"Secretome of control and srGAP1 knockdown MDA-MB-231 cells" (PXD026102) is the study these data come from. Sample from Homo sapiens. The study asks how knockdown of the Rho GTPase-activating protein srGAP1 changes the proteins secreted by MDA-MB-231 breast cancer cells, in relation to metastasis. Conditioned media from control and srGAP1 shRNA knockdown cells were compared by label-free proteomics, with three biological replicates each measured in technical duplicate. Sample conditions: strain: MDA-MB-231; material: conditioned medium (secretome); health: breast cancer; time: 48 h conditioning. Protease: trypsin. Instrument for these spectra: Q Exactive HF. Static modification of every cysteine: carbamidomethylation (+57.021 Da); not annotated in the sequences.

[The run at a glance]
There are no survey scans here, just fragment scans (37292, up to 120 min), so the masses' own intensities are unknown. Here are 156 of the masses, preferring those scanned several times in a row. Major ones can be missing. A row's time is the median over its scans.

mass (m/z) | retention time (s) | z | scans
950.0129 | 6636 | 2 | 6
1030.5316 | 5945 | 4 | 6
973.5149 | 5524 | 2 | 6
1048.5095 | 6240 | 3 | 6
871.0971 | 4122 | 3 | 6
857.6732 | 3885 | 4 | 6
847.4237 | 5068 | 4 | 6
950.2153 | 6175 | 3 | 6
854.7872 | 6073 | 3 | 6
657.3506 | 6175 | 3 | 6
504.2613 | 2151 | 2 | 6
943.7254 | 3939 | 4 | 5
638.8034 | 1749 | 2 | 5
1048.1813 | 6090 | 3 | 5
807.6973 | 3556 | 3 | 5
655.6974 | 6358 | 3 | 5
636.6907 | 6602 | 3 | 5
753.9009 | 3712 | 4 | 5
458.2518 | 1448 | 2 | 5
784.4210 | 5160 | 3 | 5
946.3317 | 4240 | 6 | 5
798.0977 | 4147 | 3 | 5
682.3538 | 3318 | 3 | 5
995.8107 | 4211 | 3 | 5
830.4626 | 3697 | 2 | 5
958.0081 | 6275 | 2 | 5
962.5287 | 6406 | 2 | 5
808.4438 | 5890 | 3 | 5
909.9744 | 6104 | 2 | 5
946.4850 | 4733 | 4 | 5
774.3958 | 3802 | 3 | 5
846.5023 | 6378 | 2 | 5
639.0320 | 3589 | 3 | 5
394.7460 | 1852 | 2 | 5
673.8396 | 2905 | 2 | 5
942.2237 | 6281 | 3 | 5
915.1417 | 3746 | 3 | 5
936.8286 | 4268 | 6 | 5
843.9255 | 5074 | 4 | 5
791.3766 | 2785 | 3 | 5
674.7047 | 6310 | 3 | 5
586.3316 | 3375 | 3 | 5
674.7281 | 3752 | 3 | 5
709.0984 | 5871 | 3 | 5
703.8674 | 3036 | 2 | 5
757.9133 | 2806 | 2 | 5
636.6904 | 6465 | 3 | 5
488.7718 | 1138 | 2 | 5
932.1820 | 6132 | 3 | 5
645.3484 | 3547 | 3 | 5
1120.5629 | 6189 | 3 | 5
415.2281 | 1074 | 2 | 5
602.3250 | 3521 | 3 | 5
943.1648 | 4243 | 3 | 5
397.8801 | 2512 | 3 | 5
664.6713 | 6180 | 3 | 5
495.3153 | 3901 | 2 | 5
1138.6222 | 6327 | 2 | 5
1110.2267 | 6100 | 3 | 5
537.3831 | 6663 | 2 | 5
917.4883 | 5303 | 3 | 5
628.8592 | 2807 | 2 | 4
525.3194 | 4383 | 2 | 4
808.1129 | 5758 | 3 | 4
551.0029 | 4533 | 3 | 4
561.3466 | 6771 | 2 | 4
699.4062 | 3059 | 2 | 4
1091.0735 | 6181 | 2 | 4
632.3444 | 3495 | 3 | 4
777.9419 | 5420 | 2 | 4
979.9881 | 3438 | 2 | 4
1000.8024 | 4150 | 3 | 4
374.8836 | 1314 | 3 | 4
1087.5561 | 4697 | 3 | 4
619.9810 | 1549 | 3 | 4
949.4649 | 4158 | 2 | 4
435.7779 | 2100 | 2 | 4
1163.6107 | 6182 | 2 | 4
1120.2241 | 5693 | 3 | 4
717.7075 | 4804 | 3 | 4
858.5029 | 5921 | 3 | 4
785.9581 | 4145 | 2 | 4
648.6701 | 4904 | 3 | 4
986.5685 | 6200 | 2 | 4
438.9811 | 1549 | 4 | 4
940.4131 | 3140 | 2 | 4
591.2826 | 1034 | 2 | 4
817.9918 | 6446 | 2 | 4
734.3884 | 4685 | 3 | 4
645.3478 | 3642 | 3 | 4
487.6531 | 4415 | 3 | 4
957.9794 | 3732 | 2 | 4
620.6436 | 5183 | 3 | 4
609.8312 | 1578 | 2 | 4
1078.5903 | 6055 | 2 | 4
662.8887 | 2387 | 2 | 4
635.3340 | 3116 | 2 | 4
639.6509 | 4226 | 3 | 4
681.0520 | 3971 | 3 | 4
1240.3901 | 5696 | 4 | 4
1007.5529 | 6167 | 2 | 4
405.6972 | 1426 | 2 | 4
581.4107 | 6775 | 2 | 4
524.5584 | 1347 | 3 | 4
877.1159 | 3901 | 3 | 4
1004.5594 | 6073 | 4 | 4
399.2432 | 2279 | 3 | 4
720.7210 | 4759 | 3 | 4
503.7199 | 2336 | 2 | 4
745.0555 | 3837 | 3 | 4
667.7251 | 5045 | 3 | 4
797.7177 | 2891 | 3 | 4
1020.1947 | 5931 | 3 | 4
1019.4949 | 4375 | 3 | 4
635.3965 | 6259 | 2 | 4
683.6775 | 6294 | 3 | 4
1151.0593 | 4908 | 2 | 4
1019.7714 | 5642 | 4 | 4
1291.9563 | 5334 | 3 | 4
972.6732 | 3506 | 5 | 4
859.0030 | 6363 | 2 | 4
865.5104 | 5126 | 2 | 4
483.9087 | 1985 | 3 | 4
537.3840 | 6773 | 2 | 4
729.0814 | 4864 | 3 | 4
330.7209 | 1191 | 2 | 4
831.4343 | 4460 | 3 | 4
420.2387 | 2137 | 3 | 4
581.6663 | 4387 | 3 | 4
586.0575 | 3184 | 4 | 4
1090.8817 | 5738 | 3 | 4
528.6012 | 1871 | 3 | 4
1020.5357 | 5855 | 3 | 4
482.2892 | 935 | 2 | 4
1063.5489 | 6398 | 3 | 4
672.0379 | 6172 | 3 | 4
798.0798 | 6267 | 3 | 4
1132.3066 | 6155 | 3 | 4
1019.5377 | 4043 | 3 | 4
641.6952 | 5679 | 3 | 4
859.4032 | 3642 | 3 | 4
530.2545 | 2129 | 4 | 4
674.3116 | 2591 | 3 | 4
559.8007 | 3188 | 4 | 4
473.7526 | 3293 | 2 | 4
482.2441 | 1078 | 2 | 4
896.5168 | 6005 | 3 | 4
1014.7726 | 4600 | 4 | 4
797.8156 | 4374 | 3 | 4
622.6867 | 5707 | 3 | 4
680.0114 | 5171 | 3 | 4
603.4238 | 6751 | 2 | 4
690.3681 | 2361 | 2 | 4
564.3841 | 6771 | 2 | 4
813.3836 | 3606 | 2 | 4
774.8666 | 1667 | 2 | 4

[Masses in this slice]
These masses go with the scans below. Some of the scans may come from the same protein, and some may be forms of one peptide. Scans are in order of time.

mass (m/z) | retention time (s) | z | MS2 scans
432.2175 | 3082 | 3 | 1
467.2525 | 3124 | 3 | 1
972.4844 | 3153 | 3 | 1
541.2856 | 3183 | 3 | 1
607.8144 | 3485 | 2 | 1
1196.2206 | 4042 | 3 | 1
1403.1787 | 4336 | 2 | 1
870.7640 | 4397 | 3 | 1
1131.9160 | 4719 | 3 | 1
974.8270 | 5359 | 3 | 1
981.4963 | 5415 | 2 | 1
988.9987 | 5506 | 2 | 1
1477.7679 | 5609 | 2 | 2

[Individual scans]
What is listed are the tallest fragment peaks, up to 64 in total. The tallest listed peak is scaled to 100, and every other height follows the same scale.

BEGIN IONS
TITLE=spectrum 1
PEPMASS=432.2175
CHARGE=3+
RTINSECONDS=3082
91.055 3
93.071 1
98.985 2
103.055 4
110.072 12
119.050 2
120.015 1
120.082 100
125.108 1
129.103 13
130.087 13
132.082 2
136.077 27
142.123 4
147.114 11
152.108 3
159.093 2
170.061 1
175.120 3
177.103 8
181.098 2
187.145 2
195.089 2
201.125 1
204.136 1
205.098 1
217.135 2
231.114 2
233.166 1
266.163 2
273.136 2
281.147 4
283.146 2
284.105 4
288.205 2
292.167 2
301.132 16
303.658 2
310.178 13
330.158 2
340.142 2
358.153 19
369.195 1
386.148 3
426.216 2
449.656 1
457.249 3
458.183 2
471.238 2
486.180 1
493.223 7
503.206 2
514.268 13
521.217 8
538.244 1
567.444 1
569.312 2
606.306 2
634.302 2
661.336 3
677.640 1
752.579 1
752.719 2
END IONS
Matched peaks:
110.072 imm. H
120.082 imm. F
129.103 y1-H2O
130.087 y1-NH3
136.077 imm. Y
147.114 y1
177.103 internal FG-CO
195.089 internal HG
205.098 internal FG
273.136 a2
292.167 y2-H2O
301.132 b2
310.178 y2
330.158 a3
340.142 b3-H2O
358.153 b3
426.216 prec-H2O+++
457.249 y3
471.238 internal HGYI
493.223 a4
503.206 b4-H2O
514.268 y4
521.217 b4
606.306 a5
634.302 b5
661.336 y5
Likeliest peptide: YHGYIFGFYK
Conf.: 0.99
From: Beta-hexosaminidase subunit beta (HEXB, P07686)

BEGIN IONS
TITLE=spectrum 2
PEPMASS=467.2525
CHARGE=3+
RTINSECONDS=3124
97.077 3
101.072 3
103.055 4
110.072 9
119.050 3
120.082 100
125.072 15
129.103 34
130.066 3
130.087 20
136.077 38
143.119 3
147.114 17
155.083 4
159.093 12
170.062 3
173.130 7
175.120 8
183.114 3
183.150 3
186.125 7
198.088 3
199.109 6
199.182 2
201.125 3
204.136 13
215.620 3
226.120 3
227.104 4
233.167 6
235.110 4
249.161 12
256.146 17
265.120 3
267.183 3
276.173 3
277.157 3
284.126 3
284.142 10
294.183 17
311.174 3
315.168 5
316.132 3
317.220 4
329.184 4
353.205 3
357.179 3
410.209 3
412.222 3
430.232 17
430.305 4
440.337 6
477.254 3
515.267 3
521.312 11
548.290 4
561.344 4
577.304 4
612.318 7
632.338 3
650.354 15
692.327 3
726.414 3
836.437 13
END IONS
Matched peaks:
120.082 imm. F
129.103 y1-H2O
130.087 y1-NH3
136.077 imm. Y
147.114 y1
186.125 b2
199.109 internal PE-CO
204.136 y2
215.620 y4++
227.104 internal PE
249.161 internal YL-CO
267.183 b3-H2O
277.157 internal YL
284.126 internal PEG
315.168 y3-H2O
412.222 b7++
430.232 y4
561.344 b5
577.304 y5
692.327 y6
Likeliest peptide: GKVYLFDFPEGK
Conf.: 0.99
From: Semaphorin-7A (SEMA7A, O75326)

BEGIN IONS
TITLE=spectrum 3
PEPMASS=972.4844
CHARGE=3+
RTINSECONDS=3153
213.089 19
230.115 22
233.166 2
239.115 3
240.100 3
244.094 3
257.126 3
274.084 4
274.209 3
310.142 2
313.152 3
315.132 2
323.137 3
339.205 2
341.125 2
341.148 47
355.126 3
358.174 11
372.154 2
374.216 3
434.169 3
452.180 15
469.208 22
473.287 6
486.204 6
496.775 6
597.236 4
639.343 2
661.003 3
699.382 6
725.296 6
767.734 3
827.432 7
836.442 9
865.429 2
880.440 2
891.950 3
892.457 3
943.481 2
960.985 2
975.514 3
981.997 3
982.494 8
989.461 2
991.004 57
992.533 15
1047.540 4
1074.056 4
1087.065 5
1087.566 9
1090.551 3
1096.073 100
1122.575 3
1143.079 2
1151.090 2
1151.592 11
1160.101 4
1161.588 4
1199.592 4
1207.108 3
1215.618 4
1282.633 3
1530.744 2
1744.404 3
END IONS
Matched peaks:
213.089 internal PD
240.100 internal Q[-17.0265]Q
339.205 internal QPI
355.126 internal DQ[-17.0265]Q
374.216 y3
452.180 internal PDQ[-17.0265]Q
473.287 y4
486.204 b4
496.775 y8++
597.236 b5
639.343 y11++
699.382 y6
725.296 b6
827.432 y14++
836.442 y7
891.950 y15++
892.457 y15++ M+1
975.514 y8-NH3
981.997 y17-H2O++
982.494 y17-NH3++
991.004 y17++
1047.540 y18++
1087.065 y19-H2O++
1087.566 y19-NH3++
1090.551 y9-NH3
1096.073 y19++
1151.090 y20-H2O++
1151.592 y20-NH3++
1160.101 y20++
1161.588 y10-NH3
1207.108 y21-NH3++
1215.618 y21++
Likeliest peptide: CLPDQ[-17.0265]QPIPTETFQVADRHPEVAQR
Conf.: 0.50
Lower-ranked matches: CLPDQQ[-17.0265]PIPTETFQVADRHPEVAQR (0.25); other (0.25)
Localization is not certain.
From: Semaphorin-7A (SEMA7A, O75326), if the peptide is right

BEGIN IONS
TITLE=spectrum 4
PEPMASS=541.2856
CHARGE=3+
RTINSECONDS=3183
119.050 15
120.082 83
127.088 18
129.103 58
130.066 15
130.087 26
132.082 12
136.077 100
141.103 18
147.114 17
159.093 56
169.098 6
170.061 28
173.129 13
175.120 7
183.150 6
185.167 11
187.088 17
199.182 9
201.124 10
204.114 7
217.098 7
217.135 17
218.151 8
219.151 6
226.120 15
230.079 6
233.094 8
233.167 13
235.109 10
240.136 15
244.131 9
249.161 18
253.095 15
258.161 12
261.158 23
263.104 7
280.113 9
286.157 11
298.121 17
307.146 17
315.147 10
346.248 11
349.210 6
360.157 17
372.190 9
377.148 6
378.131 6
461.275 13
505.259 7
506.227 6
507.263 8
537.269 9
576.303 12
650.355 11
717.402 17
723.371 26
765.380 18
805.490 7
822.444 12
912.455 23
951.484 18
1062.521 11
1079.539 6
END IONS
Matched peaks:
120.082 imm. F
129.103 y1-H2O
130.087 y1-NH3
147.114 y1
159.093 imm. W
201.124 y2-NH3
218.151 y2
240.136 b3-H2O
346.248 y3
378.131 internal FDD
461.275 y4
506.227 internal FDDK
576.303 y5
723.371 y6
822.444 y7
951.484 y8
1062.521 y9-NH3
1079.539 y9
Likeliest peptide: GSIVWQEVFDDKAK
Conf.: 0.99
From: Beta-hexosaminidase subunit beta (HEXB, P07686)

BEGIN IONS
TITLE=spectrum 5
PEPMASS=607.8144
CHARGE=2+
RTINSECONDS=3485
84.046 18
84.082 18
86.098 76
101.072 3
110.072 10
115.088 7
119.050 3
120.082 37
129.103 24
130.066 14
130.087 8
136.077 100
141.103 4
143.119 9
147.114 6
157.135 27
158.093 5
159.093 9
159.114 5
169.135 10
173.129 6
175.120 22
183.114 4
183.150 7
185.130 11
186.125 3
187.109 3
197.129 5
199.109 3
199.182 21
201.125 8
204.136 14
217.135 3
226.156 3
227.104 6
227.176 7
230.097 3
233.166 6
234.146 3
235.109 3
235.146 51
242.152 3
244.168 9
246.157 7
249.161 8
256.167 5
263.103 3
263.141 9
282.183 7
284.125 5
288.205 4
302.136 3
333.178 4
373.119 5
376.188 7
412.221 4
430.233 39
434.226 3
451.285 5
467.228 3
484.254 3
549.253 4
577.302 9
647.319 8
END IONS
Compared with scan 2, this peptide measures about 185.12 Da lighter. Recurring here: that scan's y1, y2, y4 and y5.
Matched peaks:
84.046 imm. E-H2O
84.082 imm. K-NH3
86.098 imm. L/I
120.082 imm. F
129.103 y1-H2O
130.087 y1-NH3
136.077 imm. Y
147.114 y1
186.125 y2-H2O
187.109 y2-NH3
199.109 internal PE-CO
204.136 y2
227.104 internal PE
235.109 internal FD-CO
235.146 a2
263.103 internal FD
263.141 b2
284.125 internal PEG
333.178 y3
376.188 internal LFD
412.221 y4-H2O
430.233 y4
577.302 y5
Likeliest peptide: VYLFDFPEGK
Conf.: 0.99
From: Semaphorin-7A (SEMA7A, O75326)

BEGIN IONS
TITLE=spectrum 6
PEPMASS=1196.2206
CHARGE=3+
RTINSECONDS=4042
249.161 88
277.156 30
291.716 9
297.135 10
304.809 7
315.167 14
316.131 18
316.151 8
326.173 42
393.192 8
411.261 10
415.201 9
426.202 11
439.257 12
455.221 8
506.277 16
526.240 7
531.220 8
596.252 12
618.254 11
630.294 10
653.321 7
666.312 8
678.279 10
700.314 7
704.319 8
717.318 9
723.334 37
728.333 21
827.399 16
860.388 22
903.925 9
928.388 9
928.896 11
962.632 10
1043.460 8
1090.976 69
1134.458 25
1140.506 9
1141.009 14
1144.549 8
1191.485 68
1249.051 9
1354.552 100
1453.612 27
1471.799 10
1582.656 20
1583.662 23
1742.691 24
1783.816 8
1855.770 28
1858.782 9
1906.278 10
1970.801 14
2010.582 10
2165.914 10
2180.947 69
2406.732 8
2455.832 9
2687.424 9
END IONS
Matched peaks:
249.161 a2
277.156 b2
315.167 internal VSQ
316.131 internal WE
316.151 internal EVS
326.173 internal PLD
393.192 y3
415.201 internal WEV
439.257 internal PLDL
506.277 y4
531.220 internal SQWE
596.252 y11++
666.312 y5
723.334 y6
728.333 internal PLDLCE
860.388 y7
928.388 y16++
928.896 y16++ M+1
1090.976 y19++
1134.458 y10
1140.506 y20++
1141.009 y20++ M+1
1191.485 y11
1354.552 y12
1453.612 y13
1582.656 y14
1583.662 y14 M+1
1742.691 y15
1855.770 y16
1970.801 y17
2180.947 y19
Likeliest peptide: LYVSSQWEVSQVPLDLCEVYGGGCHGCLMSR
Conf.: 0.99
From: Semaphorin-7A (SEMA7A, O75326)

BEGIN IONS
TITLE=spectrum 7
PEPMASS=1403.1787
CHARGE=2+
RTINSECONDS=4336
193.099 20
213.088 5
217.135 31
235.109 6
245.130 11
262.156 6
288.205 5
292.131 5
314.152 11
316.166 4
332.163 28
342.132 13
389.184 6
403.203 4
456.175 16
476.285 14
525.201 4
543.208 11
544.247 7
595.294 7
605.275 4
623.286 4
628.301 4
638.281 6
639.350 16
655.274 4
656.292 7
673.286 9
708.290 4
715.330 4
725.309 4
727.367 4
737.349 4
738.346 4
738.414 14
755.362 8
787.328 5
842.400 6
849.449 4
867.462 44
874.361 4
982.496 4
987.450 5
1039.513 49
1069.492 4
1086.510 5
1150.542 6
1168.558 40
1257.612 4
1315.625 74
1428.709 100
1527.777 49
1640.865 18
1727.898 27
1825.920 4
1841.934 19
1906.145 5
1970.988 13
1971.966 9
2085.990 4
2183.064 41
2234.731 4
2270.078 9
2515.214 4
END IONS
Matched peaks:
193.099 a2
213.088 internal PD
217.135 internal PF-CO
235.109 internal YA
245.130 internal PF
288.205 y2
292.131 b3
316.166 internal APF
332.163 internal YAP
342.132 internal PDE
389.184 b4
403.203 internal APFS
456.175 internal PDEN
476.285 y4
543.208 internal PDENS
544.247 internal PFSPD
595.294 a6
605.275 b6-H2O
623.286 b6
639.350 y5
656.292 internal PDENSL
673.286 internal PFSPDE
738.414 y6
849.449 y7-H2O
867.462 y7
982.496 y8
1039.513 y9
1150.542 y10-H2O
1168.558 y10
1257.612 y22++
1315.625 y11
1428.709 y12
1527.777 y13
1640.865 y14
1727.898 y15
1841.934 y16
1970.988 y17
2183.064 y19
2270.078 y20
Likeliest peptide: GYAPFSPDENSLVLFEGDEVYSTIR
Conf.: 0.99
From: Semaphorin-7A (SEMA7A, O75326)

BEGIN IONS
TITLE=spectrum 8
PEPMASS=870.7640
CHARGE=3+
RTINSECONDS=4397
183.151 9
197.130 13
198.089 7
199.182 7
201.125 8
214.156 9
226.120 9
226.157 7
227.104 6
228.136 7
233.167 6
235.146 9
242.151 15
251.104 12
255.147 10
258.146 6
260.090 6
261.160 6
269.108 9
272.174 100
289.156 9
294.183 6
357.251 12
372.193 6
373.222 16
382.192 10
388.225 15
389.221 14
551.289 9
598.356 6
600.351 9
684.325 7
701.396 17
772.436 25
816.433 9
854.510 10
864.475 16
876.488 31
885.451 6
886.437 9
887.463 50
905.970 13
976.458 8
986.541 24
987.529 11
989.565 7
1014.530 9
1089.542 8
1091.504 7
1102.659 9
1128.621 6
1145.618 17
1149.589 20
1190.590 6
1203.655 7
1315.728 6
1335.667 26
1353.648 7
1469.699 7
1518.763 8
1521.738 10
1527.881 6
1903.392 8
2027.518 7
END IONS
Matched peaks:
214.156 a2
228.136 internal NL
233.167 internal LF-CO
235.146 y4-NH3++
242.151 b2
255.147 y2-NH3
261.160 internal LF
272.174 y2
372.193 b3-NH3
373.222 y3
389.221 b3
600.351 y5
701.396 y6
772.436 y7
816.433 b8
887.463 y8
976.458 b9
986.541 y9
1089.542 b10
1149.589 y10
1335.667 y12
1521.738 y13
Likeliest peptide: QLFIGGEACLWGEYVDATNLTPR
Conf.: 0.99
From: Beta-hexosaminidase subunit beta (HEXB, P07686)

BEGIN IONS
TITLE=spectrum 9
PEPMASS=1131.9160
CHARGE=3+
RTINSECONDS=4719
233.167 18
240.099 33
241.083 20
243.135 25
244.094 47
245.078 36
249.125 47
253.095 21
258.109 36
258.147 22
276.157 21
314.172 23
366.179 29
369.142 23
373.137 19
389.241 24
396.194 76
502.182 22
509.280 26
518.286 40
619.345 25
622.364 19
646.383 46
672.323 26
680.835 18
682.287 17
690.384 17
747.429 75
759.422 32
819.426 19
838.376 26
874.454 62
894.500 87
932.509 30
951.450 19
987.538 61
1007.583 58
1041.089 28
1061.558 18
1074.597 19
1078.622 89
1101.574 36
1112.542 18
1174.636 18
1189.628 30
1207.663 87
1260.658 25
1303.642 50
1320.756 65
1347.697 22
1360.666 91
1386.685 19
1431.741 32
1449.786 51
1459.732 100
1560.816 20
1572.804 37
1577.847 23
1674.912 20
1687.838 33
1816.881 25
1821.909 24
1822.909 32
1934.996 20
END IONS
Matched peaks:
240.099 internal EQ-H2O
243.135 internal EL
245.078 internal DE
249.125 b2
253.095 internal HD
258.109 internal EQ
258.147 y2-H2O
276.157 y2
314.172 internal LEA
366.179 internal LHD
373.137 internal DEQ
389.241 y3
396.194 b3
502.182 internal DEQE
509.280 b4
518.286 y4
622.364 b5
646.383 y5
672.323 b12-NH3++
680.835 b12++
747.429 y6
759.422 b6
874.454 b7
894.500 y7
987.538 b8
1007.583 y8
1078.622 y9
1101.574 b9
1207.663 y10
1260.658 y22++
1303.642 b11
1320.756 y11
1360.666 b12
1386.685 y24++
1431.741 a13
1449.786 y12
1459.732 b13
1560.816 y13-NH3
1572.804 b14
1577.847 y13
1687.838 b15
1816.881 b16
1821.909 y15
1822.909 y15 M+1
1934.996 y16
Likeliest peptide: TFFILHDINSDGVLDEQELEALFTKELEK
Conf.: 0.99
From: Nucleobindin-1 (NUCB1, Q02818)

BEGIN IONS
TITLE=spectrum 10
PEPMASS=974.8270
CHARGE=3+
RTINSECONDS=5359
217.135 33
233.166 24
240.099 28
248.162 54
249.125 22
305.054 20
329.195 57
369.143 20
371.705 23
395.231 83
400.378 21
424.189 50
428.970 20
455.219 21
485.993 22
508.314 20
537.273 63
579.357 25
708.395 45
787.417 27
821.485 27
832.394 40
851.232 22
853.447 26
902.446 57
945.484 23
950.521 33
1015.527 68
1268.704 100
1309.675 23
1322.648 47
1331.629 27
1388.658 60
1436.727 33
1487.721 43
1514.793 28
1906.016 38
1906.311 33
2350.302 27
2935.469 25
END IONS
Matched peaks:
248.162 y2
249.125 a2
395.231 y3
424.189 b3
508.314 y4
537.273 b4
579.357 y5
708.395 y6
787.417 b6
821.485 y7
902.446 b7
950.521 y8
1015.527 b8
1322.648 y11
1331.629 b11
1388.658 b12
1487.721 b13
Likeliest peptide: [+27.9949]-TFFILHDINSDGVLDEQELEALFTK
Conf.: 0.60
Lower-ranked matches: other (0.40)
From: Nucleobindin-1 (NUCB1, Q02818), if the peptide is right

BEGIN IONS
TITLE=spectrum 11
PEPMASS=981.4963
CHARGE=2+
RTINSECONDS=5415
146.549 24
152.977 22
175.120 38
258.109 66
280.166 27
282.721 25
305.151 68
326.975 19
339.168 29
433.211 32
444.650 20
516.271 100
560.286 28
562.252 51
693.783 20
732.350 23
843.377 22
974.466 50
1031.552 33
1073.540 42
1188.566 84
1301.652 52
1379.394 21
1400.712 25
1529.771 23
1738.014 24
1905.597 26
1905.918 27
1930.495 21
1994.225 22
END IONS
Matched peaks:
175.120 y1
258.109 internal QE
305.151 b2
433.211 b3
516.271 y4
562.252 b4
732.350 y6
843.377 y7-H2O
974.466 y8
1073.540 y9
1188.566 y10
1301.652 y11
1400.712 y12
1529.771 y13
Likeliest peptide: [+27.9949]-YLQEVIDVLETDGHFR
Conf.: 0.85
Lower-ranked matches: other (0.15)
From: Nucleobindin-1 (NUCB1, Q02818)

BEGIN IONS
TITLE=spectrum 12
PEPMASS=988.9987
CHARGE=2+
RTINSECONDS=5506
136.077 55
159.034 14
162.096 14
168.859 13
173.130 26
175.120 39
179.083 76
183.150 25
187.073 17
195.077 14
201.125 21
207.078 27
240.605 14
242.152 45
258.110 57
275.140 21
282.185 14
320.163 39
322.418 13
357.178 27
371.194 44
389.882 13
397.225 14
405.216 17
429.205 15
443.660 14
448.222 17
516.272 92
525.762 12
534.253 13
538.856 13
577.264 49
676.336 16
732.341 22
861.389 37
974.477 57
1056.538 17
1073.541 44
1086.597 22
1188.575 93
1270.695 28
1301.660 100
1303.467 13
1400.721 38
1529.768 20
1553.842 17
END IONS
Against scan 11, this peptide measures about 15.00 Da heavier. The peaks in common include that scan's y4, y6, y8, y9, y10, y11, y12 and y13. Shifted by that mass: scan 11's b2 to 320.163, b3 to 448.222, b4 to 577.264.
Matched peaks:
136.077 imm. Y
175.120 y1
179.083 a1
207.078 b1
242.152 internal LQ
258.110 internal QE
320.163 b2
357.178 internal QEV
371.194 internal LQE
448.222 b3
516.272 y4
577.264 b4
676.336 b5
732.341 y6
861.389 y7
974.477 y8
1073.541 y9
1188.575 y10
1301.660 y11
1400.721 y12
1529.768 y13
Likeliest peptide: [+43.0058]-YLQEVIDVLETDGHFR
Conf.: 0.90
From: Nucleobindin-1 (NUCB1, Q02818)

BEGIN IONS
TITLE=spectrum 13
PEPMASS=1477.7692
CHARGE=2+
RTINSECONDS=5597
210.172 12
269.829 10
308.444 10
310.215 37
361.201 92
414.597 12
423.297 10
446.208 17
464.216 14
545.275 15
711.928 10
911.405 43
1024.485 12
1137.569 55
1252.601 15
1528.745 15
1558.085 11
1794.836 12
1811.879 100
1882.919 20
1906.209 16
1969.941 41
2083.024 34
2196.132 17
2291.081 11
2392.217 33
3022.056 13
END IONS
Matched peaks:
310.215 internal PVI
361.201 y2
423.297 internal PVIL
545.275 b6-H2O
911.405 y7
1024.485 y8
1137.569 y9
1252.601 y10
1528.745 y12
1794.836 y14-NH3
1811.879 y14
1882.919 y15
1969.941 y16
2083.024 y17
2196.132 y18
2392.217 y20
Likeliest peptide: VTASGFPVILSAPWYLDLISYGQDWR
Conf.: 0.90
From: Beta-hexosaminidase subunit beta (HEXB, P07686)

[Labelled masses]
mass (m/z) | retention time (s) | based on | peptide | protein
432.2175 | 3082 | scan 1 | YHGYIFGFYK | HEXB
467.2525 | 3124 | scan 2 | GKVYLFDFPEGK | SEMA7A
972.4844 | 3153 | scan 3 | CLPDQ[-17.0265]QPIPTETFQVADRHPEVAQR (only a guess) | SEMA7A, if the peptide is right
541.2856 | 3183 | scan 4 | GSIVWQEVFDDKAK | HEXB
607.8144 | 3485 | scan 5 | VYLFDFPEGK | SEMA7A
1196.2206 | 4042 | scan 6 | LYVSSQWEVSQVPLDLCEVYGGGCHGCLMSR | SEMA7A
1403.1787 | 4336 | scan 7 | GYAPFSPDENSLVLFEGDEVYSTIR | SEMA7A
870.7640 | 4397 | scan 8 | QLFIGGEACLWGEYVDATNLTPR | HEXB
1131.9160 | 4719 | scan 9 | TFFILHDINSDGVLDEQELEALFTKELEK | NUCB1
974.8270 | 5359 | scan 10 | [+27.9949]-TFFILHDINSDGVLDEQELEALFTK (uncertain) | NUCB1, if the peptide is right
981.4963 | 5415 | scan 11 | [+27.9949]-YLQEVIDVLETDGHFR | NUCB1
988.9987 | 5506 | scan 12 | [+43.0058]-YLQEVIDVLETDGHFR | NUCB1
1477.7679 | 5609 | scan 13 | VTASGFPVILSAPWYLDLISYGQDWR | HEXB

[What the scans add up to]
- Scans 1, 4, 8 and 13: 4 peptides of Beta-hexosaminidase subunit beta (HEXB, P07686). These scans cover residues 101-110, 401-414, 436-461 and 479-501 of its 556 residues.
- Scans 2, 5, 6 and 7: 4 peptides of Semaphorin-7A (SEMA7A, O75326). These scans cover residues 93-104, 168-192 and 477-507 of its 666 residues. Scan 3 may belong here too.
- Scans 9, 11 and 12: 2 peptides of Nucleobindin-1 (NUCB1, Q02818). These scans cover residues 54-69 and 247-275 of its 461 residues. Scan 10 may belong here too.